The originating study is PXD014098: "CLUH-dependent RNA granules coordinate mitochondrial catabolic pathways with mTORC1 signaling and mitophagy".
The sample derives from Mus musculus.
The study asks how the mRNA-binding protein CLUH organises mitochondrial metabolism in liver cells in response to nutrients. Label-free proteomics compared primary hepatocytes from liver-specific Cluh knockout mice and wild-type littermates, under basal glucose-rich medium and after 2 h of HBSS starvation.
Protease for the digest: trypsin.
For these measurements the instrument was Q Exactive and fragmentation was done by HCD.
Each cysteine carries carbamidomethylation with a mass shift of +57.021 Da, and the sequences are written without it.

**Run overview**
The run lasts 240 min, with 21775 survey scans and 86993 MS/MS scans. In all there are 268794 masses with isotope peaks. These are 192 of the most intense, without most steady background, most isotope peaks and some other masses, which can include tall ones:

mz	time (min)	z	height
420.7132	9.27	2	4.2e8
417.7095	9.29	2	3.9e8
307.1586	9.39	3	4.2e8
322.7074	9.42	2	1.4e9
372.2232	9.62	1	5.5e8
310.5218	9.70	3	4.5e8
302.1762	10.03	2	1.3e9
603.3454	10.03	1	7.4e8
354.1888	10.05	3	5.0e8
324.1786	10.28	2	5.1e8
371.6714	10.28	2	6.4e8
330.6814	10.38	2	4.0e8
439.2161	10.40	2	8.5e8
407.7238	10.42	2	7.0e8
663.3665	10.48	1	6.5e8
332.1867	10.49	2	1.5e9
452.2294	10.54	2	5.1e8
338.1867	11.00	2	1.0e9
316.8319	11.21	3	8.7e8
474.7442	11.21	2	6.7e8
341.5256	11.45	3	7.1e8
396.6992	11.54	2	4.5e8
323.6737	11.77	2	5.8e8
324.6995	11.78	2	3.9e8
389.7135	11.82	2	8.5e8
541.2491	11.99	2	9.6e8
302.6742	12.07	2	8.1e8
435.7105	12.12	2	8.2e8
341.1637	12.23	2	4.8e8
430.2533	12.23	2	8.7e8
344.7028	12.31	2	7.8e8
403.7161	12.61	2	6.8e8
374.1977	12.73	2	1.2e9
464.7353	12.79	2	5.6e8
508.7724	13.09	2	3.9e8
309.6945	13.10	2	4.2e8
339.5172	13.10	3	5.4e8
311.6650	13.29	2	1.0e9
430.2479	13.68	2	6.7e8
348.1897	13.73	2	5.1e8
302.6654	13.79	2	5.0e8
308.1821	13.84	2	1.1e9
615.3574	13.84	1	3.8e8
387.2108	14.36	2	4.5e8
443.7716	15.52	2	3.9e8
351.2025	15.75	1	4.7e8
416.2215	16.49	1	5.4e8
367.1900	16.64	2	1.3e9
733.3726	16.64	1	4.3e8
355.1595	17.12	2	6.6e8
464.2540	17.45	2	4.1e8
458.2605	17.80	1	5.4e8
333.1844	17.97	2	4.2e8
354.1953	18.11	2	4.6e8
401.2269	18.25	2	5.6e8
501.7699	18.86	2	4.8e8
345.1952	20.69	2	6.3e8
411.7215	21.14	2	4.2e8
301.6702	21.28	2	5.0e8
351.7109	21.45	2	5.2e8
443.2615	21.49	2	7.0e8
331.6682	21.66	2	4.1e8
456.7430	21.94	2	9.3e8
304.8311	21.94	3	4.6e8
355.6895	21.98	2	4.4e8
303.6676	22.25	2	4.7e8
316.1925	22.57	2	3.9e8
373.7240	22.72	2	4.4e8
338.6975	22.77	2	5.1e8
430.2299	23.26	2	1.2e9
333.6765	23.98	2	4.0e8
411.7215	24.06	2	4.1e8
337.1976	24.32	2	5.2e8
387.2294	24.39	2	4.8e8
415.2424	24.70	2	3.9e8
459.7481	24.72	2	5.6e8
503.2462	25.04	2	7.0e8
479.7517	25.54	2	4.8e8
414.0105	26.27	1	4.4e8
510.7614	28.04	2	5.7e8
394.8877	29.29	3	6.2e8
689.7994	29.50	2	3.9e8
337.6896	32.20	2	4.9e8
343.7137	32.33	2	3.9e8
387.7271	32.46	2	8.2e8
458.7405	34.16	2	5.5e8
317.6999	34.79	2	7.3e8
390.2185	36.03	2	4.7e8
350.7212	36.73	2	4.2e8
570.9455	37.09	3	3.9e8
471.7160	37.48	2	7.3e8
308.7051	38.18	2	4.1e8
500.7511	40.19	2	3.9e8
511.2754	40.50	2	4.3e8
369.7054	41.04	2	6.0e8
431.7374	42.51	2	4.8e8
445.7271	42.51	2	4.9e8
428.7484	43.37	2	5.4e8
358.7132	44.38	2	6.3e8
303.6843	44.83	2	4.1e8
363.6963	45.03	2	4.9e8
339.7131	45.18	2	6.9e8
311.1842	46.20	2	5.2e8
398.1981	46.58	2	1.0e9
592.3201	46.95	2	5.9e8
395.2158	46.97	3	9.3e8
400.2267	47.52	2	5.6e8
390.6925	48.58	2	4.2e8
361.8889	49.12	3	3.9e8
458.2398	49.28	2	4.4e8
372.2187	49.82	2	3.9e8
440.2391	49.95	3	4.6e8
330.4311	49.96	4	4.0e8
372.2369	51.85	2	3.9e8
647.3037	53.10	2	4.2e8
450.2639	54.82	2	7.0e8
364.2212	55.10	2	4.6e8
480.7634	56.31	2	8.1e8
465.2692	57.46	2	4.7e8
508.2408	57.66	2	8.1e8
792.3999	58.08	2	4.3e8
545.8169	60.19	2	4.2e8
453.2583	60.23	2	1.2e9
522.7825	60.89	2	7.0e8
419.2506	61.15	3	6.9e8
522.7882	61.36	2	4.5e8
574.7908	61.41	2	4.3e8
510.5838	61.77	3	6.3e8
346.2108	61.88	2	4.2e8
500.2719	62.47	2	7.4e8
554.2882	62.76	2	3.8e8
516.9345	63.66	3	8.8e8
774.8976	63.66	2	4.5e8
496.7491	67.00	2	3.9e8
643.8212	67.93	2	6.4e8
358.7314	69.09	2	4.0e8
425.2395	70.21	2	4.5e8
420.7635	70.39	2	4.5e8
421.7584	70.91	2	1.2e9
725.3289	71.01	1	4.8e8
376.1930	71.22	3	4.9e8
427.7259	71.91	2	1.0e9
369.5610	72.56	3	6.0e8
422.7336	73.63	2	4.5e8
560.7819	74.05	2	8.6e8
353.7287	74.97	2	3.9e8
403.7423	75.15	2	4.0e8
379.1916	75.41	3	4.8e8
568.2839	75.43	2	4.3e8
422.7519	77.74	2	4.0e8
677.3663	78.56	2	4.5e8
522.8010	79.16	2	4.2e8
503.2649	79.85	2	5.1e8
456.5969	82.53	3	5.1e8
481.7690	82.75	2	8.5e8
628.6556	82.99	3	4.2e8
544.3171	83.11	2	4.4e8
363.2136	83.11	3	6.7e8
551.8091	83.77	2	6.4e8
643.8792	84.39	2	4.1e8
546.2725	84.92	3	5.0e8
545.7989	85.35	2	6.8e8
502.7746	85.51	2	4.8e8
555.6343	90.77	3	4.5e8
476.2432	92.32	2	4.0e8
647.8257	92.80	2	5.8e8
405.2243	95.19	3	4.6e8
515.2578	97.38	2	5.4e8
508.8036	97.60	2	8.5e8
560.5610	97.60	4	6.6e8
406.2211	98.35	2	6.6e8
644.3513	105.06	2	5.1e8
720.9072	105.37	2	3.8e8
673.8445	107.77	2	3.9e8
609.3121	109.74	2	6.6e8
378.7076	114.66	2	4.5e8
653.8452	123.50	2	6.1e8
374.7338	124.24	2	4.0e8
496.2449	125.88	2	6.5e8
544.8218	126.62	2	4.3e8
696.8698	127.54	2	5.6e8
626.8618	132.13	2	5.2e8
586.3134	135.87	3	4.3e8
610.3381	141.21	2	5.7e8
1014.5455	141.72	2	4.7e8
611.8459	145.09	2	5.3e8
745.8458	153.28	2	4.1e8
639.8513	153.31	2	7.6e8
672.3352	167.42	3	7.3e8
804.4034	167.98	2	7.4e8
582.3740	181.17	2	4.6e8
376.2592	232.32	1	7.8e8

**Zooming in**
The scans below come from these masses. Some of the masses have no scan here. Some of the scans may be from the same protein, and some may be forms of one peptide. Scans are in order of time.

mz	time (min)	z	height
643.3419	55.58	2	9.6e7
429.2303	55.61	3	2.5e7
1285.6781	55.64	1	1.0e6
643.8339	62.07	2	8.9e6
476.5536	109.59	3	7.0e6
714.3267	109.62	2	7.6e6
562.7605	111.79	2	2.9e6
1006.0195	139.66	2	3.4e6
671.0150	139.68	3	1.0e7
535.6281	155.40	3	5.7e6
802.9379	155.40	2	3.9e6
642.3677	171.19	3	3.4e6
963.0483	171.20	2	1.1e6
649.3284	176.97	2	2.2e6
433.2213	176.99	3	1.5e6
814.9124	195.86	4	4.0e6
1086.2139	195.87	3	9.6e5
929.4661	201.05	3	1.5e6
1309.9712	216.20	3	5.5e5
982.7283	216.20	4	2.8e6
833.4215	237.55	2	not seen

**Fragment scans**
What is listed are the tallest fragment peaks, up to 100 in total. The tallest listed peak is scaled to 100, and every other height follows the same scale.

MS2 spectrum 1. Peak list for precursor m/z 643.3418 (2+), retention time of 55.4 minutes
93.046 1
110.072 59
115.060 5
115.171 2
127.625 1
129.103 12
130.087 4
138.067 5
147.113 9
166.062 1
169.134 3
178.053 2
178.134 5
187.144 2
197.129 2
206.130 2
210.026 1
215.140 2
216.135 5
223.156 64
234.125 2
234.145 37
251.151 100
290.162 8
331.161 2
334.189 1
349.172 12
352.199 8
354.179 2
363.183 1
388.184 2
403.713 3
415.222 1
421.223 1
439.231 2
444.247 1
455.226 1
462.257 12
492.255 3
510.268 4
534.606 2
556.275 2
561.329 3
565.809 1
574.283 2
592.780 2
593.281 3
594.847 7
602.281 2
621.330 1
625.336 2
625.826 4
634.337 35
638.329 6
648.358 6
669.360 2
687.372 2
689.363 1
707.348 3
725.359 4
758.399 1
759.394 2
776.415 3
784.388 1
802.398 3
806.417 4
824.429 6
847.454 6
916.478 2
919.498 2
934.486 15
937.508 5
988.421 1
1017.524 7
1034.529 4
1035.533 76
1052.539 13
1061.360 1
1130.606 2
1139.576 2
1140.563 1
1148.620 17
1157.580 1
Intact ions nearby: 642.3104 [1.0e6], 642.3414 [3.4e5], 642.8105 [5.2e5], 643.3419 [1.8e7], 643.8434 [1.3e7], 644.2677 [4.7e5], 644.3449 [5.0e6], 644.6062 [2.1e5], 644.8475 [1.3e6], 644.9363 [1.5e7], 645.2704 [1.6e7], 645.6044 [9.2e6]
Identified fragments:
147.11  y_1
234.15  y_2
349.17  y_3
462.26  y_4
561.33  y_5
648.36  y_6
776.42  y_7
847.45  y_8
934.49  y_9
1035.53  y_10
1148.62  y_11
251.15  b_2
352.20  b_3
439.23  b_4
510.27  b_5
638.33  b_6
725.36  b_7
363.18  b_7^2
824.43  b_8
937.51  b_9
1052.54  b_10
1139.58  b_11
129.10  y_1-H2O
130.09  y_1-NH3
216.14  y_2-H2O
331.16  y_3-H2O
444.25  y_4-H2O
758.40  y_7-H2O
759.39  y_7-NH3
415.22  y_8-H2O^2
916.48  y_9-H2O
1017.52  y_10-H2O
1130.61  y_11-H2O
565.81  y_11-H2O^2
334.19  b_3-H2O
421.22  b_4-H2O
492.26  b_5-H2O
707.35  b_7-H2O
354.18  b_7-H2O^2
806.42  b_8-H2O
403.71  b_8-H2O^2
919.50  b_9-H2O
1034.53  b_10-H2O
223.16  a_2
634.34  parent-H2O^2
187.14  internal LT-CO
197.13  internal LT-H2O
215.14  internal LT
388.18  internal TSAQ
110.07  Imm-H
Best hit: HLTSAQSVLDSK [confident]
From: 3-beta-hydroxysteroid-Delta(8),Delta(7)-isomerase (Ebp, P70245)

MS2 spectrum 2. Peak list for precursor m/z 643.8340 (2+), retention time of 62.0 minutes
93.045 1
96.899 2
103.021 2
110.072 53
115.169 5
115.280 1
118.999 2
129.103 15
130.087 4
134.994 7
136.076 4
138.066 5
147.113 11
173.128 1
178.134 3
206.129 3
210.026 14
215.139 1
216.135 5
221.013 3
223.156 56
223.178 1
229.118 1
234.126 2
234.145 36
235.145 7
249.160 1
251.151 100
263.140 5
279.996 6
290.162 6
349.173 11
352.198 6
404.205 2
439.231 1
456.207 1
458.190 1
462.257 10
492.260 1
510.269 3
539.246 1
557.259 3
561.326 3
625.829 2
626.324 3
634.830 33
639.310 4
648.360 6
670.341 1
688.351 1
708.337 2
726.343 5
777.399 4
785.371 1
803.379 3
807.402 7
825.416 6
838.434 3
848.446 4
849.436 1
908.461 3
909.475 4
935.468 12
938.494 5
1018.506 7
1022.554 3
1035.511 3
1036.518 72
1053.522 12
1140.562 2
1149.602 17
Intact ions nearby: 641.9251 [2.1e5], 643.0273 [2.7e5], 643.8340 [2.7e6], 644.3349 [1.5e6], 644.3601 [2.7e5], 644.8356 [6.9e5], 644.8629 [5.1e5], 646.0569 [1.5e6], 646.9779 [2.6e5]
Relative to scan 1, the neutral mass is about 0.98 Da heavier. The peaks in common include that scan's b_4, b_5, y_1, y_2, y_3, y_4, y_5 and y_6. Moved by the same mass: that scan's b_6 to 639.31, b_7 to 726.34, b_8 to 825.42, b_9 to 938.49, b_10 to 1053.52.
Identified fragments:
147.11  y_1
234.15  y_2
349.17  y_3
462.26  y_4
561.33  y_5
648.36  y_6
777.40  y_7
935.47  y_9
1036.52  y_10
1149.60  y_11
251.15  b_2
352.20  b_3
439.23  b_4
510.27  b_5
639.31  b_6
726.34  b_7
825.42  b_8
938.49  b_9
1053.52  b_10
1140.56  b_11
129.10  y_1-H2O
130.09  y_1-NH3
216.14  y_2-H2O
1018.51  y_10-H2O
492.26  b_5-H2O
708.34  b_7-H2O
807.40  b_8-H2O
404.21  b_8-H2O^2
1035.51  b_10-H2O
223.16  a_2
634.83  parent-H2O^2
215.14  internal LT
229.12  internal LD
110.07  Imm-H
Best hit: HLTSAQ(deam)SVLDSK [confident]
From: 3-beta-hydroxysteroid-Delta(8),Delta(7)-isomerase (Ebp, P70245)

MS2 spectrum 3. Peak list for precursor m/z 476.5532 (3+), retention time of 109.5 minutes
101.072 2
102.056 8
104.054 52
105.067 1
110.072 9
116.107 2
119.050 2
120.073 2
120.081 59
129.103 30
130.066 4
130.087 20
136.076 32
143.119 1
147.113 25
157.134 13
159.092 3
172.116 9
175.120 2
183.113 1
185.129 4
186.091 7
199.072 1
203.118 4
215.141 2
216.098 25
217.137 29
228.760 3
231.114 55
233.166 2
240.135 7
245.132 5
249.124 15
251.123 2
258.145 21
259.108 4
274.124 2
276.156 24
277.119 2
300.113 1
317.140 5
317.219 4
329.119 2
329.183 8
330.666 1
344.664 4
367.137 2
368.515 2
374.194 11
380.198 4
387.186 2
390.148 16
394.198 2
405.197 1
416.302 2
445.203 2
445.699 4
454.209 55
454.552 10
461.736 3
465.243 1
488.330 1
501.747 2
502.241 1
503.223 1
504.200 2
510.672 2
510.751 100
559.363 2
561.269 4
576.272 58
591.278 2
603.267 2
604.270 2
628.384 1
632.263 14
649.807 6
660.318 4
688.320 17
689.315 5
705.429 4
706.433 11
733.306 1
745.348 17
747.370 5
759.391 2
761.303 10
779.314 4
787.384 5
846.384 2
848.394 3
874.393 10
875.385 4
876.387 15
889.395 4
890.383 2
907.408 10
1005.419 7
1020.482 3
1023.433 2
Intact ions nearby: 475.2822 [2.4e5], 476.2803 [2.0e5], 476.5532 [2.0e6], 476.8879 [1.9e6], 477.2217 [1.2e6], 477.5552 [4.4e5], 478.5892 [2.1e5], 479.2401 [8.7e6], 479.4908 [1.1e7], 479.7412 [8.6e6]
Identified fragments:
147.11  y_1
276.16  y_2
405.20  y_3
591.28  y_4
374.19  y_5^2
907.41  y_6
454.21  y_6^2
510.75  y_7^2
576.27  y_8^2
649.81  y_9^2
277.12  b_2
129.10  y_1-H2O
130.09  y_1-NH3
258.15  y_2-H2O
387.19  y_3-H2O
889.40  y_6-H2O
890.38  y_6-NH3
445.20  y_6-H2O^2
445.70  y_6-NH3^2
501.75  y_7-H2O^2
502.24  y_7-NH3^2
259.11  b_2-H2O
390.15  b_3-H2O
632.26  b_9-H2O^2
102.06  a_1
249.12  a_2
217.14  internal ML-CO
245.13  internal ML
274.12  internal LC
317.14  internal CR
561.27  internal MLCR
104.05  Imm-M
120.08  Imm-F
159.09  Imm-W
Best hit: EFMLCRWEEK [confident]
From: NADH dehydrogenase [ubiquinone] 1 alpha subcomplex subunit 8 (Ndufa8, Q9DCJ5)

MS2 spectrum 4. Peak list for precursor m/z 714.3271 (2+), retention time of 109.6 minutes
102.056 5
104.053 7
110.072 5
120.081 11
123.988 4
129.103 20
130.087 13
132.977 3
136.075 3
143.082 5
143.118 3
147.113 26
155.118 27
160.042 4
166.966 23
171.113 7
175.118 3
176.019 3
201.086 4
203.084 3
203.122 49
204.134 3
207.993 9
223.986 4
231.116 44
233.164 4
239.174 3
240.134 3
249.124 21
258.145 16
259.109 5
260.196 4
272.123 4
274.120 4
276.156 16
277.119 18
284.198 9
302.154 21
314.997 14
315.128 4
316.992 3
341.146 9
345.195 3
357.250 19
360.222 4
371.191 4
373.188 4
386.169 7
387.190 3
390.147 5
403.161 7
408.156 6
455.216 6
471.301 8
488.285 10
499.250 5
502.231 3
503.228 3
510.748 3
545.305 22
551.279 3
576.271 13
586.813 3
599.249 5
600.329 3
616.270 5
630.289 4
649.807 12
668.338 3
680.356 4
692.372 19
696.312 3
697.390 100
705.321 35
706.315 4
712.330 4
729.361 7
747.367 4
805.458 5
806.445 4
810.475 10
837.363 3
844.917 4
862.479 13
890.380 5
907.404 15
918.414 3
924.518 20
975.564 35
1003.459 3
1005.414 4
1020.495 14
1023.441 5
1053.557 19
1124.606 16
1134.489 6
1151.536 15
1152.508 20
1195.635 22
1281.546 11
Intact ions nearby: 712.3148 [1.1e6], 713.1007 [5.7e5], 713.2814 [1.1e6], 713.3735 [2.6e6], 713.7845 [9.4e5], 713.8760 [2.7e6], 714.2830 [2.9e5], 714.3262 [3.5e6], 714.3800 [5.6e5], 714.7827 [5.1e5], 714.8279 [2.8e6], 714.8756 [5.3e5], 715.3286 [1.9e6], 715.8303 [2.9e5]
The same neutral mass as scan 3, in a different charge state and at about the same time. Recurring here: that scan's b_2, y_1, y_2, y_6, y_7^2, y_8^2 and y_9^2.
Identified fragments:
147.11  y_1
276.16  y_2
747.37  y_5
907.40  y_6
1020.50  y_7
510.75  y_7^2
1151.54  y_8
576.27  y_8^2
649.81  y_9^2
277.12  b_2
408.16  b_3
837.36  b_6
1023.44  b_7
1152.51  b_8
1281.55  b_9
129.10  y_1-H2O
130.09  y_1-NH3
258.15  y_2-H2O
387.19  y_3-H2O
729.36  y_5-H2O
890.38  y_6-NH3
1003.46  y_7-NH3
502.23  y_7-NH3^2
259.11  b_2-H2O
390.15  b_3-H2O
503.23  b_4-H2O
1134.49  b_8-H2O
102.06  a_1
249.12  a_2
705.32  parent-H2O^2
104.05  Imm-M
120.08  Imm-F
Best hit: EFMLCRWEEK [confident]
From: NADH dehydrogenase [ubiquinone] 1 alpha subcomplex subunit 8 (Ndufa8, Q9DCJ5)
Probable co-eluting peptide: VMAAENIPENPLK (2+, m/z 713.38): b_2 231.12, y_2 260.20, b_3 302.15, y_3 357.25, b_4 373.19, y_6 697.39, y_7 810.48, y_8 924.52, y_9 1053.56, y_11 1195.64

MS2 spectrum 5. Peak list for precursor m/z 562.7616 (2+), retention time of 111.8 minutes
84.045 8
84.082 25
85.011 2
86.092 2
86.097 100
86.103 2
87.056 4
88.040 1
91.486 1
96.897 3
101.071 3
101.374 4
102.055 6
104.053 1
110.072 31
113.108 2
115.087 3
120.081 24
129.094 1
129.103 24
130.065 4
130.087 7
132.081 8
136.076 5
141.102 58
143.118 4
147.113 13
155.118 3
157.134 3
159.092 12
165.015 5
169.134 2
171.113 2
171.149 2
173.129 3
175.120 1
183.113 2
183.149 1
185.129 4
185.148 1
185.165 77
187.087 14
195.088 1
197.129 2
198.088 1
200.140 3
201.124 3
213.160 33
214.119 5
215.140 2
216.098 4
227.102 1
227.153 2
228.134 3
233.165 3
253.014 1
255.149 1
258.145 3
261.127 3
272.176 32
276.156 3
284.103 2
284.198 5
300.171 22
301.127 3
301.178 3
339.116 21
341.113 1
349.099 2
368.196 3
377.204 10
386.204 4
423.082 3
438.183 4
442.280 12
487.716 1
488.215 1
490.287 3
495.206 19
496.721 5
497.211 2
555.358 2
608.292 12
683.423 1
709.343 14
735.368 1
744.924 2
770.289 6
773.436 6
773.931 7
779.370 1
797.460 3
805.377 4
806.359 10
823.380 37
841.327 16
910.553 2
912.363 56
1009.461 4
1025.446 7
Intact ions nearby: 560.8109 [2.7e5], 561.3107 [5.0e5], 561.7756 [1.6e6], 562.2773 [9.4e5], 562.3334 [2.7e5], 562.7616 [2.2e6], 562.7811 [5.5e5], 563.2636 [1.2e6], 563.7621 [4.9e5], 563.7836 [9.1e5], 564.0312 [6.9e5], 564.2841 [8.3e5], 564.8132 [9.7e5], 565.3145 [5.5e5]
Identified fragments: nothing assigned
Best hit: not identified

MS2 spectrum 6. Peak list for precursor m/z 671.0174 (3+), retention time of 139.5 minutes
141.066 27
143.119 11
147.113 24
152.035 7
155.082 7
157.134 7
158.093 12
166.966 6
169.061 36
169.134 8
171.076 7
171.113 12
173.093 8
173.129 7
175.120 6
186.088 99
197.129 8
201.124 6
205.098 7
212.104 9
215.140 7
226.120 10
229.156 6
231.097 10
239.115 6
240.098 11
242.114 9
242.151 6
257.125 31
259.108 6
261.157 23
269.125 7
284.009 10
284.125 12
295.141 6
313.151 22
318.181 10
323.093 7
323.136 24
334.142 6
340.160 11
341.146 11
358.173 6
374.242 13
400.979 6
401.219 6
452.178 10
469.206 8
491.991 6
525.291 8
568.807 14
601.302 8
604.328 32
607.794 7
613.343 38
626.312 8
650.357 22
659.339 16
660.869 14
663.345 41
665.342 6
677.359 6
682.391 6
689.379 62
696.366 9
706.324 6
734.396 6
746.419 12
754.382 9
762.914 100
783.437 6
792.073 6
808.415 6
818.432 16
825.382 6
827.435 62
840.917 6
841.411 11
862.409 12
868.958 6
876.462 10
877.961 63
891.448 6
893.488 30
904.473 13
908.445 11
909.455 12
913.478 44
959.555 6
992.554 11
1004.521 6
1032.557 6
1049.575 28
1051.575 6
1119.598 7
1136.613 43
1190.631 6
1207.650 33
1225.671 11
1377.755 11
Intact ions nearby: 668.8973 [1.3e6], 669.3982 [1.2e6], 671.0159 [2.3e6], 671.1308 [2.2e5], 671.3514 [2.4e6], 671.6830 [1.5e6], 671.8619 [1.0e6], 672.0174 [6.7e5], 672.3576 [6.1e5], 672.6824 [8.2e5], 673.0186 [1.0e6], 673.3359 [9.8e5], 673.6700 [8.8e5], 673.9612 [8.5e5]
Identified fragments:
147.11  y_1
261.16  y_2
374.24  y_3
746.42  y_6
893.49  y_7
992.55  y_8
1049.58  y_9
525.29  y_9^2
1136.61  y_10
568.81  y_10^2
1207.65  y_11
604.33  y_11^2
660.87  y_12^2
1377.76  y_13
689.38  y_13^2
762.91  y_14^2
827.44  y_15^2
877.96  y_16^2
913.48  y_17^2
186.09  b_2
257.13  b_3
358.17  b_4
876.46  y_7-NH3
1032.56  y_9-NH3
818.43  y_15-H2O^2
868.96  y_16-H2O^2
904.47  y_17-H2O^2
169.06  b_2-NH3
239.12  b_3-H2O
240.10  b_3-NH3
340.16  b_4-H2O
341.15  b_4-NH3
469.21  b_5-H2O
158.09  a_2
665.34  parent-NH3^3
143.12  internal GL-CO
155.08  internal AT-H2O
171.11  internal GL
173.09  internal AT
205.10  internal FG
231.10  internal TE
242.15  internal GLA
318.18  internal FGL
334.14  internal EFG
Best hit: ANATEFGLASGVFTRDINK [fairly confident]
From: Cytosolic 10-formyltetrahydrofolate dehydrogenase (Aldh1l1, Q8R0Y6)

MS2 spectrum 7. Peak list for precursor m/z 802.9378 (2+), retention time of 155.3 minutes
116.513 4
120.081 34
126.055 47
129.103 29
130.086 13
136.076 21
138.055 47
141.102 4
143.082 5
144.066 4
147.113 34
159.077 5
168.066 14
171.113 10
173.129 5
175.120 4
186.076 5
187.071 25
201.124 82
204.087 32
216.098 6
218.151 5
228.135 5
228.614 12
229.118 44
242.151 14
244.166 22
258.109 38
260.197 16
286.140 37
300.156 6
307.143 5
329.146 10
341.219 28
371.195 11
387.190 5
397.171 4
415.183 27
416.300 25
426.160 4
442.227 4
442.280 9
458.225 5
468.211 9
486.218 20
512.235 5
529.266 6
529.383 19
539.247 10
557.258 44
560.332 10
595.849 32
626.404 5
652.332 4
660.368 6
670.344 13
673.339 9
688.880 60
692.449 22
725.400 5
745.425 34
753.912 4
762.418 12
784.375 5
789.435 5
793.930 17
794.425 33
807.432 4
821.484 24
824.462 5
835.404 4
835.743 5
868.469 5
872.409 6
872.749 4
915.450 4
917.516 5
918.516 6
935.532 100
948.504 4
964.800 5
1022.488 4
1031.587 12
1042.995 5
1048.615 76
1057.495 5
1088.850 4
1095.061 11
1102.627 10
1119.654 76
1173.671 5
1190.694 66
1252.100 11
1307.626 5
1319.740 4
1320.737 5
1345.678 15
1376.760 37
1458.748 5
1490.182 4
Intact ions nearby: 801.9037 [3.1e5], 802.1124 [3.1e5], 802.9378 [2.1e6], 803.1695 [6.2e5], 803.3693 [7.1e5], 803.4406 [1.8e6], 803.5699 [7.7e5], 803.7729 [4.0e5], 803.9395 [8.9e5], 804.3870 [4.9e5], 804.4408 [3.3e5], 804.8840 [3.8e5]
Identified fragments:
147.11  y_1
260.20  y_2
416.30  y_3
529.38  y_4
692.45  y_5
821.48  y_6
935.53  y_7
1048.62  y_8
1119.65  y_9
560.33  y_9^2
1190.69  y_10
595.85  y_10^2
1319.74  y_11
660.37  y_11^2
1376.76  y_12
688.88  y_12^2
745.43  y_13^2
229.12  b_2
286.14  b_3
415.18  b_4
486.22  b_5
557.26  b_6
670.34  b_7
784.38  b_8
1345.68  b_12
673.34  b_12^2
1458.75  b_13
129.10  y_1-H2O
130.09  y_1-NH3
917.52  y_7-H2O
918.52  y_7-NH3
1031.59  y_8-NH3
1102.63  y_9-NH3
1173.67  y_10-NH3
397.17  b_4-H2O
468.21  b_5-H2O
539.25  b_6-H2O
652.33  b_7-H2O
201.12  a_2
387.19  a_4
458.23  a_5
529.27  a_6
793.93  parent-H2O^2
794.43  parent-NH3^2
143.08  internal AA
159.08  internal GE-CO
171.11  internal LG
187.07  internal GE
228.14  internal LN
258.11  internal GEA
300.16  internal LGE
329.15  internal GEAA
371.20  internal LGEA
136.08  Imm-Y
1320.74  y_11 isotope
Best hit: DLGEAALNEYLRIK [confident]
From: Cytosolic 10-formyltetrahydrofolate dehydrogenase (Aldh1l1, Q8R0Y6)

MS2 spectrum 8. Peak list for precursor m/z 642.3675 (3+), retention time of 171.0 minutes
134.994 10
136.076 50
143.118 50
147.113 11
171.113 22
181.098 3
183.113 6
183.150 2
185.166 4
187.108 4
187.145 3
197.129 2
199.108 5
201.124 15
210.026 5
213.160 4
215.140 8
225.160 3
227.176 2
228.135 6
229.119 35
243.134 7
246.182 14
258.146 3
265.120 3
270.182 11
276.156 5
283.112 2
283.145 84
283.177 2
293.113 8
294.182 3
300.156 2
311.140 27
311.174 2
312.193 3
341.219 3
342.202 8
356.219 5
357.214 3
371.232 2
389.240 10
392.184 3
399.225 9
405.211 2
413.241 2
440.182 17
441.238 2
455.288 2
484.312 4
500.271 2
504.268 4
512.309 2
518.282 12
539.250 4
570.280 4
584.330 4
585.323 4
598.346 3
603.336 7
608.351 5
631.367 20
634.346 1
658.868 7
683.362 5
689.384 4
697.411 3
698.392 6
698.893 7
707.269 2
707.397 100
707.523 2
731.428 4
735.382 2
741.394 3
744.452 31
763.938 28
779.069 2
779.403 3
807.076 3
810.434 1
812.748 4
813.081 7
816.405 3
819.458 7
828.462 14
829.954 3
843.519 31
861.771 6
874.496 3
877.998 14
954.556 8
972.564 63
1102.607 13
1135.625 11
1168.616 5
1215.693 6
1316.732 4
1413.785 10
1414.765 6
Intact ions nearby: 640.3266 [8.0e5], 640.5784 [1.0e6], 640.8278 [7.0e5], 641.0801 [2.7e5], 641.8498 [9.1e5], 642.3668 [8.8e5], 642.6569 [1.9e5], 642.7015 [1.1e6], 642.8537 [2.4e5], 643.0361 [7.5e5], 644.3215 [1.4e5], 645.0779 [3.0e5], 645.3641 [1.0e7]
Identified fragments:
147.11  y_1
246.18  y_2
504.27  y_4
603.34  y_5
731.43  y_6
1102.61  y_9
1215.69  y_10
608.35  y_10^2
1316.73  y_11
658.87  y_11^2
1413.79  y_12
707.40  y_12^2
763.94  y_13^2
828.46  y_14^2
878.00  y_15^2
171.11  b_2
270.18  b_3
399.23  b_4
512.31  b_5
357.21  y_3-H2O
585.32  y_5-H2O
698.39  y_12-H2O^2
819.46  y_14-H2O^2
143.12  a_2
371.23  a_4
484.31  a_5
294.18  internal LPT-H2O
312.19  internal LPT
342.20  internal IVE
441.24  internal ELPT
455.29  internal IVEL
500.27  internal EELK
570.28  internal PTLEE
683.36  internal PTLEEL
698.89  y_12-H2O^2 isotope
Best hit: GIVELPTLEELKVEEVK [confident]
From: NADH dehydrogenase [ubiquinone] 1 alpha subcomplex subunit 8 (Ndufa8, Q9DCJ5)

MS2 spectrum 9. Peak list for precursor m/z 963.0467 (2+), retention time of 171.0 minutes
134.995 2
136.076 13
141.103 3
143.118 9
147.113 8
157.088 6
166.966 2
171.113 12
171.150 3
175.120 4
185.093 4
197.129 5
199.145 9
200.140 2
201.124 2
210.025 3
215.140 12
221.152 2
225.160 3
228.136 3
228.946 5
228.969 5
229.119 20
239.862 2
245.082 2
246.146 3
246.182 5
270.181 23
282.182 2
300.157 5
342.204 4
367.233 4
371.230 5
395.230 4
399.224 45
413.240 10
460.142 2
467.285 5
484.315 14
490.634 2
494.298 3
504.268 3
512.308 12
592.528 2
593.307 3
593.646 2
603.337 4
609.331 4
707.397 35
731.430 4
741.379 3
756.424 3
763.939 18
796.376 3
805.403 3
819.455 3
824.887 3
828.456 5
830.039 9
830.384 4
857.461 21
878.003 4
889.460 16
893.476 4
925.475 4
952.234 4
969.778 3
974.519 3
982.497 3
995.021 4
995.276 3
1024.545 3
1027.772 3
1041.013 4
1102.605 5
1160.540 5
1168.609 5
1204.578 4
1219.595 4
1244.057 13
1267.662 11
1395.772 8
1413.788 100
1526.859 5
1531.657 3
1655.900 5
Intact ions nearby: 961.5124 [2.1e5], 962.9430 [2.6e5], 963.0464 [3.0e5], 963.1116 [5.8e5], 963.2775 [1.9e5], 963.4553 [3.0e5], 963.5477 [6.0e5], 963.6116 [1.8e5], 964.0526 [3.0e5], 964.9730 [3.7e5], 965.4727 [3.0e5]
The same neutral mass as scan 8, in a different charge state and at about the same time. The peaks in common include scan 8's y_4, y_5, y_6, y_9, y_12, y_12^2, y_13^2 and y_14^2.
Identified fragments:
147.11  y_1
246.18  y_2
504.27  y_4
603.34  y_5
731.43  y_6
1102.61  y_9
1413.79  y_12
707.40  y_12^2
1526.86  y_13
763.94  y_13^2
1655.90  y_14
828.46  y_14^2
171.11  b_2
270.18  b_3
399.22  b_4
512.31  b_5
1395.77  y_12-H2O
819.46  y_14-H2O^2
494.30  b_5-H2O
143.12  a_2
371.23  a_4
484.32  a_5
197.13  internal TL-H2O
201.12  internal VE-CO
215.14  internal TL
229.12  internal VE
342.20  internal IVE
Best hit: GIVELPTLEELKVEEVK [confident]
From: NADH dehydrogenase [ubiquinone] 1 alpha subcomplex subunit 8 (Ndufa8, Q9DCJ5)

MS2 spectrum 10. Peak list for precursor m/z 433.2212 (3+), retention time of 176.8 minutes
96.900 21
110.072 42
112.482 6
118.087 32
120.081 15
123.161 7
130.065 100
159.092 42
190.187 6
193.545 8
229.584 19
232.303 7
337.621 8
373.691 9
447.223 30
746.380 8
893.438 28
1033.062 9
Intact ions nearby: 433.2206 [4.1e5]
Identified fragments:
118.09  y_1
746.38  b_6
373.69  b_6^2
893.44  b_7
447.22  b_7^2
110.07  Imm-H
120.08  Imm-F
159.09  Imm-W
Best hit: HGTRFFFWTV [fairly confident]
From: NADH dehydrogenase [ubiquinone] 1 alpha subcomplex subunit 8 (Ndufa8, Q9DCJ5)

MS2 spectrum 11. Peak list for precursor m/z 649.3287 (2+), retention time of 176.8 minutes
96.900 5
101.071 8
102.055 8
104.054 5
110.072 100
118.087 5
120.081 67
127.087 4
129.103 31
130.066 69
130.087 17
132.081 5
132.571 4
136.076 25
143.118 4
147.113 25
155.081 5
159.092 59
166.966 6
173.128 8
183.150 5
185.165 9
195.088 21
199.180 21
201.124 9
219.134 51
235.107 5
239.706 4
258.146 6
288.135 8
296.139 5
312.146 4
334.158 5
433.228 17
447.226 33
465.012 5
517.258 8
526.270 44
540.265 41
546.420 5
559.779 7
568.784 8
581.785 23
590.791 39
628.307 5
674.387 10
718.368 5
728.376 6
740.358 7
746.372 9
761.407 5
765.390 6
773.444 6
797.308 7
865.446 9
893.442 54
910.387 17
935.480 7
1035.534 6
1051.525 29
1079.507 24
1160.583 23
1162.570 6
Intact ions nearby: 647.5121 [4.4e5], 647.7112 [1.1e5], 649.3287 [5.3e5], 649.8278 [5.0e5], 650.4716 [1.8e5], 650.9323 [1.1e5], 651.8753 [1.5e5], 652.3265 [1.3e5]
Same neutral mass as scan 10, in a different charge state and at about the same time. Shared peaks include that scan's b_6, b_7, b_7^2 and y_1.
Identified fragments:
118.09  y_1
219.13  y_2
1160.58  y_9
195.09  b_2
296.14  b_3
746.37  b_6
893.44  b_7
447.23  b_7^2
1079.51  b_8
540.27  b_8^2
590.79  b_9^2
201.12  y_2-H2O
728.38  b_6-H2O
1162.57  b_9-H2O
581.79  b_9-H2O^2
865.45  a_7
1051.53  a_8
288.14  internal WT
334.16  internal FW
110.07  Imm-H
120.08  Imm-F
159.09  Imm-W
Best hit: HGTRFFFWTV [confident]
From: NADH dehydrogenase [ubiquinone] 1 alpha subcomplex subunit 8 (Ndufa8, Q9DCJ5)

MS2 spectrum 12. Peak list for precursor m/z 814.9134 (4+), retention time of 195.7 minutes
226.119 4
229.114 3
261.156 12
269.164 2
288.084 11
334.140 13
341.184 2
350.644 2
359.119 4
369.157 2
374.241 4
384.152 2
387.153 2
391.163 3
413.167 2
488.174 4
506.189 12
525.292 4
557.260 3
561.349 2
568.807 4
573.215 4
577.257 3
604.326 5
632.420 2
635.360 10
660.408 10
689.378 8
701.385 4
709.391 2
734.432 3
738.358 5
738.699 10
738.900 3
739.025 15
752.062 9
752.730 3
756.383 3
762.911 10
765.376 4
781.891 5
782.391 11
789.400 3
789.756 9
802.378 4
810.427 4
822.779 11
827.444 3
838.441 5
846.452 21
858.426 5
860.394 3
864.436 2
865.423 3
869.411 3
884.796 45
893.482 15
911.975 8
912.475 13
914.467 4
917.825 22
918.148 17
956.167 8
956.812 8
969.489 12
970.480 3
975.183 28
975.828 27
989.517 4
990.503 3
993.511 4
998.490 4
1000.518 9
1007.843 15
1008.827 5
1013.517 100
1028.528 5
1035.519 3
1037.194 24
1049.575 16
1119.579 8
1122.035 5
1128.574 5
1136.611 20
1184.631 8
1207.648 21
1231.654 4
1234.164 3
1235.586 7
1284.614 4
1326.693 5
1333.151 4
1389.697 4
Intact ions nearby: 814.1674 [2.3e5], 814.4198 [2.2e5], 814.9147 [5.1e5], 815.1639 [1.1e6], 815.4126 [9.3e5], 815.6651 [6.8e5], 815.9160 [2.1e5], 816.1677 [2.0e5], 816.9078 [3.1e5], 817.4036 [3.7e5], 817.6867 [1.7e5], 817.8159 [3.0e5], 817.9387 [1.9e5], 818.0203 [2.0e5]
Against scan 6, this peptide measures about 1245.59 Da heavier. Shared peaks include that scan's y_9^2, y_10, y_10^2, y_11, y_11^2, y_13^2, y_14^2 and y_15^2.
Identified fragments:
261.16  y_2
374.24  y_3
893.48  y_7
1049.58  y_9
525.29  y_9^2
1136.61  y_10
568.81  y_10^2
1207.65  y_11
604.33  y_11^2
689.38  y_13^2
762.91  y_14^2
827.44  y_15^2
752.06  y_21^3
789.76  y_22^3
822.78  y_23^3
846.45  y_24^3
1326.69  y_25^2
884.80  y_25^3
917.83  y_26^3
956.17  y_27^3
975.18  y_28^3
1013.52  y_29^3
1037.19  y_30^3
334.14  b_3
391.16  b_4
506.19  b_5
1119.58  y_10-NH3
488.17  b_5-H2O
288.08  internal DGD
359.12  internal ADGD
387.15  internal DGDV
Best hit: FADGDVDAVLSRANATEFGLASGVFTRDINK [confident]
From: Cytosolic 10-formyltetrahydrofolate dehydrogenase (Aldh1l1, Q8R0Y6)

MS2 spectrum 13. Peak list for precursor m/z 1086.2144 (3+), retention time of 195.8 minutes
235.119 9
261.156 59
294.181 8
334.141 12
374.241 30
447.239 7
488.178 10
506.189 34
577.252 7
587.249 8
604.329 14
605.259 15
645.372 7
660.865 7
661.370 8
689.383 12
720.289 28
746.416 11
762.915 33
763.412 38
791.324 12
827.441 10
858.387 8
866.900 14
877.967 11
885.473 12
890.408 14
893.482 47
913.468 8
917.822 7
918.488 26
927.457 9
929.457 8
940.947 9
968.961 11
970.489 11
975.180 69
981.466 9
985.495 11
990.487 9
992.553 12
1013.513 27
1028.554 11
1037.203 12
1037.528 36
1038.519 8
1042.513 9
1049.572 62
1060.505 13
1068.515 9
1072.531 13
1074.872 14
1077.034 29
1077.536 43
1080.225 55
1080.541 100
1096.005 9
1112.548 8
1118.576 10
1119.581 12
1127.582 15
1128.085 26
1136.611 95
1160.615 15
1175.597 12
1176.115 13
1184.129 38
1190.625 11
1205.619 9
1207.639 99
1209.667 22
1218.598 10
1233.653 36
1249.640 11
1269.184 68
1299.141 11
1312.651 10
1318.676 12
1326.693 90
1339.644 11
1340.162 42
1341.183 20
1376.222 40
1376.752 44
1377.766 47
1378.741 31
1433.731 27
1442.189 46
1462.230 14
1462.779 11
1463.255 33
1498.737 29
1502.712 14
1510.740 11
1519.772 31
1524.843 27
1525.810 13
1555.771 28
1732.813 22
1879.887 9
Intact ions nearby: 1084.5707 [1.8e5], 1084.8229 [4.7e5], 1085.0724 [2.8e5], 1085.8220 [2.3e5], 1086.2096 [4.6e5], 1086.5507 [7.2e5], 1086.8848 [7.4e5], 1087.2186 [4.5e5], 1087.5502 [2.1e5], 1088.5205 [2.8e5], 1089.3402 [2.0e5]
Same neutral mass as scan 12, in a different charge state and at about the same time. Recurring here: that scan's y_10, y_11, y_11^2, y_13^2, y_14^2, y_15^2, y_25^2 and y_29^3.
Identified fragments:
261.16  y_2
374.24  y_3
645.37  y_5
746.42  y_6
893.48  y_7
447.24  y_7^2
992.55  y_8
1049.57  y_9
1136.61  y_10
1207.64  y_11
604.33  y_11^2
660.87  y_12^2
1377.77  y_13
689.38  y_13^2
1524.84  y_14
762.92  y_14^2
827.44  y_15^2
877.97  y_16^2
913.47  y_17^2
970.49  y_18^2
1127.58  y_21^2
1184.13  y_22^2
1233.65  y_23^2
1269.18  y_24^2
1326.69  y_25^2
1376.22  y_26^2
1433.73  y_27^2
1462.23  y_28^2
1519.77  y_29^2
1013.51  y_29^3
334.14  b_3
506.19  b_5
605.26  b_6
720.29  b_7
791.32  b_8
1502.71  b_15
1732.81  b_17
866.90  b_17^2
1879.89  b_18
968.96  b_19^2
1442.19  b_28^2
1498.74  b_29^2
1555.77  b_30^2
1118.58  y_10-H2O
1119.58  y_10-NH3
1190.63  y_11-NH3
1175.60  y_22-NH3^2
1510.74  y_29-H2O^2
488.18  b_5-H2O
587.25  b_6-H2O
858.39  b_17-NH3^2
1096.01  b_22-NH3^2
1080.23  parent-H2O^3
1080.54  parent-NH3^3
661.37  y_12^2 isotope
763.41  y_14^2 isotope
1128.09  y_21^2 isotope
Best hit: FADGDVDAVLSRANATEFGLASGVFTRDINK [confident]
From: Cytosolic 10-formyltetrahydrofolate dehydrogenase (Aldh1l1, Q8R0Y6)

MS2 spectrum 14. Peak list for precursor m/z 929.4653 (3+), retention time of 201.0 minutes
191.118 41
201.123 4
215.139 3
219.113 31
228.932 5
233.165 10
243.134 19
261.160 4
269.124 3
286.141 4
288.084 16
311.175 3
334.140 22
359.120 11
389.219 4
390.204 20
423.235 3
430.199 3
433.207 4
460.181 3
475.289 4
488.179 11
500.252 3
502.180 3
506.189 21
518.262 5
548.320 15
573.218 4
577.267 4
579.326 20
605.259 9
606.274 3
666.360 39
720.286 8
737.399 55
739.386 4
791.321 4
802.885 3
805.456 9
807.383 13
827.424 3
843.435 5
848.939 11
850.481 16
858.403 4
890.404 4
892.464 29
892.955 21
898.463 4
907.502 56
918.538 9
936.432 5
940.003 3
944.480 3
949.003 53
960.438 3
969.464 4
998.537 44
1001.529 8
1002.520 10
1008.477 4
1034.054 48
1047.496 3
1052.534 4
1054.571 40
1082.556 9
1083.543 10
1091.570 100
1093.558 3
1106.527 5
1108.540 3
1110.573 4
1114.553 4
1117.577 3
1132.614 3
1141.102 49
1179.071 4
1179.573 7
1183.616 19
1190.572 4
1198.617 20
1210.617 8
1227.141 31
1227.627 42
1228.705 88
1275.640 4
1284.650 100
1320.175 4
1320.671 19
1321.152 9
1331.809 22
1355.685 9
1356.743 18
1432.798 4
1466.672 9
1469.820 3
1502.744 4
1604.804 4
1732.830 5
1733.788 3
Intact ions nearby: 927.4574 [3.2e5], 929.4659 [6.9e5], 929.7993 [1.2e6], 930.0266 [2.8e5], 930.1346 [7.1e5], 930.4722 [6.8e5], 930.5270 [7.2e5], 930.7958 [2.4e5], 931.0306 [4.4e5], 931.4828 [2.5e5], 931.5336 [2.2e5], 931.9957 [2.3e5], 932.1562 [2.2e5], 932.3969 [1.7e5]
Relative to scan 13, this peptide measures about 470.25 Da lighter. Shared peaks include that scan's b_3, b_5, b_6, b_7, b_8 and b_17. Shifted by that mass: that scan's y_7 to 423.24 (y_3 here), y_9 to 579.33 (y_5 here), y_10 to 666.36 (y_6 here), y_11 to 737.40 (y_7 here), y_13 to 907.50 (y_9 here).
Identified fragments:
423.24  y_3
579.33  y_5
666.36  y_6
737.40  y_7
850.48  y_8
907.50  y_9
1054.57  y_10
1183.62  y_11
848.94  y_16^2
892.46  y_17^2
949.00  y_18^2
998.54  y_19^2
1034.05  y_20^2
1091.57  y_21^2
1141.10  y_22^2
1198.62  y_23^2
219.11  b_2
334.14  b_3
506.19  b_5
605.26  b_6
720.29  b_7
791.32  b_8
1732.83  b_17
940.00  y_18-H2O^2
1082.56  y_21-H2O^2
1275.64  y_25-H2O^2
488.18  b_5-H2O
858.40  b_17-NH3^2
960.44  b_19-NH3^2
191.12  a_2
577.27  a_6
201.12  internal LS
286.14  internal VDA
288.08  internal DGD
359.12  internal ADGD
389.22  internal FGLA
Best hit: FADGDVDAVLSRANATEFGLASGVFTR [confident]
From: Cytosolic 10-formyltetrahydrofolate dehydrogenase (Aldh1l1, Q8R0Y6)
Probable co-eluting peptide: LEFIQPNVISGIPIYR (2+, m/z 930.03): b_2 243.13, b_3 390.20, y_4 548.32, y_7 805.46, y_8 918.54, y_11 1228.71

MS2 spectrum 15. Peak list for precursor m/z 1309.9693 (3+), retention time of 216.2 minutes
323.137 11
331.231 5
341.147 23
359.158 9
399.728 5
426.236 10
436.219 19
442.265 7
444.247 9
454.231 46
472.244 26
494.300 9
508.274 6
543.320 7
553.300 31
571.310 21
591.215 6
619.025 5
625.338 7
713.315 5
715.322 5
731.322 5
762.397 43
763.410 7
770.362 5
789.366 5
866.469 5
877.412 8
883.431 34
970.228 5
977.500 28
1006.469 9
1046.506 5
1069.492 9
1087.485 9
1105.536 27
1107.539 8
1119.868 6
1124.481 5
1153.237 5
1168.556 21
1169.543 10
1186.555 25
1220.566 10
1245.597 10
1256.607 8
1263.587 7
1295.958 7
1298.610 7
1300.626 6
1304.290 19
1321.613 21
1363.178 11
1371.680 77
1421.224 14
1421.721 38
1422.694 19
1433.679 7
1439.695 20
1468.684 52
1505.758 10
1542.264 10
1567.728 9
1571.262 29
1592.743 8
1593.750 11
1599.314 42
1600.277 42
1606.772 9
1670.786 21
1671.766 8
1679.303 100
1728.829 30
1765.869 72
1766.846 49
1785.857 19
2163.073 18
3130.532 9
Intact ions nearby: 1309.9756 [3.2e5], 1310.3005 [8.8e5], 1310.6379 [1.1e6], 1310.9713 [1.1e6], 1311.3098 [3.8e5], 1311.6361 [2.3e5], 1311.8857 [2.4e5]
Identified fragments:
331.23  y_3
494.30  y_4
625.34  y_5
762.40  y_6
877.41  y_7
1006.47  y_8
1105.54  y_9
1220.57  y_10
1321.61  y_11
1468.68  y_12
1567.73  y_13
1765.87  y_15
883.43  y_15^2
1371.68  y_23^2
1421.22  y_24^2
1542.26  y_26^2
1679.30  y_29^2
1728.83  y_30^2
359.16  b_4
472.24  b_5
571.31  b_6
1087.49  b_11
1186.56  b_12
1439.70  b_14
2163.07  b_20
1363.18  y_23-NH3^2
1670.79  y_29-NH3^2
341.15  b_4-H2O
454.23  b_5-H2O
553.30  b_6-H2O
770.36  b_8-H2O
1069.49  b_11-H2O
1168.56  b_12-H2O
1169.54  b_12-NH3
1421.72  b_14-H2O
1422.69  b_14-NH3
444.25  a_5
1304.29  parent-NH3^3
426.24  internal QPTV
Best hit: EGATLVCGGNQVPRPGFFFQPTVFTDVEDHMYIAK [confident]
From: Cytosolic 10-formyltetrahydrofolate dehydrogenase (Aldh1l1, Q8R0Y6)

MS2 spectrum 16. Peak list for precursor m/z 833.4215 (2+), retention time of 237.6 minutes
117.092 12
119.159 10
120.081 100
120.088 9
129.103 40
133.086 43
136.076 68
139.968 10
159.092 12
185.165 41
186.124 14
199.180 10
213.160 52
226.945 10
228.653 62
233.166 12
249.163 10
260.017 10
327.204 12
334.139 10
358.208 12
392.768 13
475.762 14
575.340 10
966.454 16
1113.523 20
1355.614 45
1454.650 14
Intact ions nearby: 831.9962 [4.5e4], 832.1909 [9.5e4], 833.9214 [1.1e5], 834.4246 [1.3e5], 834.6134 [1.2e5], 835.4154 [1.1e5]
Identified fragments: nothing assigned
Best hit: no confident match

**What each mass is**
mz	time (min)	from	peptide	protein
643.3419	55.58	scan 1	HLTSAQSVLDSK	Ebp
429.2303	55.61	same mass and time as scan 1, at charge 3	HLTSAQSVLDSK	Ebp
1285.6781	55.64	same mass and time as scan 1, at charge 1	HLTSAQSVLDSK	Ebp
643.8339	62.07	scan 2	HLTSAQ(deam)SVLDSK	Ebp
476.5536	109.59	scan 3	EFMLCRWEEK	Ndufa8
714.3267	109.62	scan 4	EFMLCRWEEK	Ndufa8
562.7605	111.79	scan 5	not assigned	-
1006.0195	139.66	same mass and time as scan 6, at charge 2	ANATEFGLASGVFTRDINK	Aldh1l1
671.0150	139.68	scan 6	ANATEFGLASGVFTRDINK	Aldh1l1
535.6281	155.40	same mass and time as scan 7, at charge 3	DLGEAALNEYLRIK	Aldh1l1
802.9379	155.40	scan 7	DLGEAALNEYLRIK	Aldh1l1
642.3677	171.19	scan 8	GIVELPTLEELKVEEVK	Ndufa8
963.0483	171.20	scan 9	GIVELPTLEELKVEEVK	Ndufa8
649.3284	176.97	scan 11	HGTRFFFWTV	Ndufa8
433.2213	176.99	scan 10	HGTRFFFWTV	Ndufa8
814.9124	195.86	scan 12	FADGDVDAVLSRANATEFGLASGVFTRDINK	Aldh1l1
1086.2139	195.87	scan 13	FADGDVDAVLSRANATEFGLASGVFTRDINK	Aldh1l1
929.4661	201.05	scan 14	FADGDVDAVLSRANATEFGLASGVFTR	Aldh1l1
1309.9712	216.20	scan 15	EGATLVCGGNQVPRPGFFFQPTVFTDVEDHMYIAK	Aldh1l1
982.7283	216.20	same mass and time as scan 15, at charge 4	EGATLVCGGNQVPRPGFFFQPTVFTDVEDHMYIAK	Aldh1l1
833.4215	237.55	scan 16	not assigned	-

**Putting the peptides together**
- Scans 3, 4, 8, 9, 10 and 11: 3 peptides of NADH dehydrogenase [ubiquinone] 1 alpha subcomplex subunit 8 (Ndufa8, Q9DCJ5). These scans cover residues 3-19, 42-51 and 163-172 of its 172 residues.
- Scans 6, 7, 12, 13, 14 and 15: 5 peptides of Cytosolic 10-formyltetrahydrofolate dehydrogenase (Aldh1l1, Q8R0Y6). These scans cover residues 768-802, 815-845 and 883-896 of its 902 residues.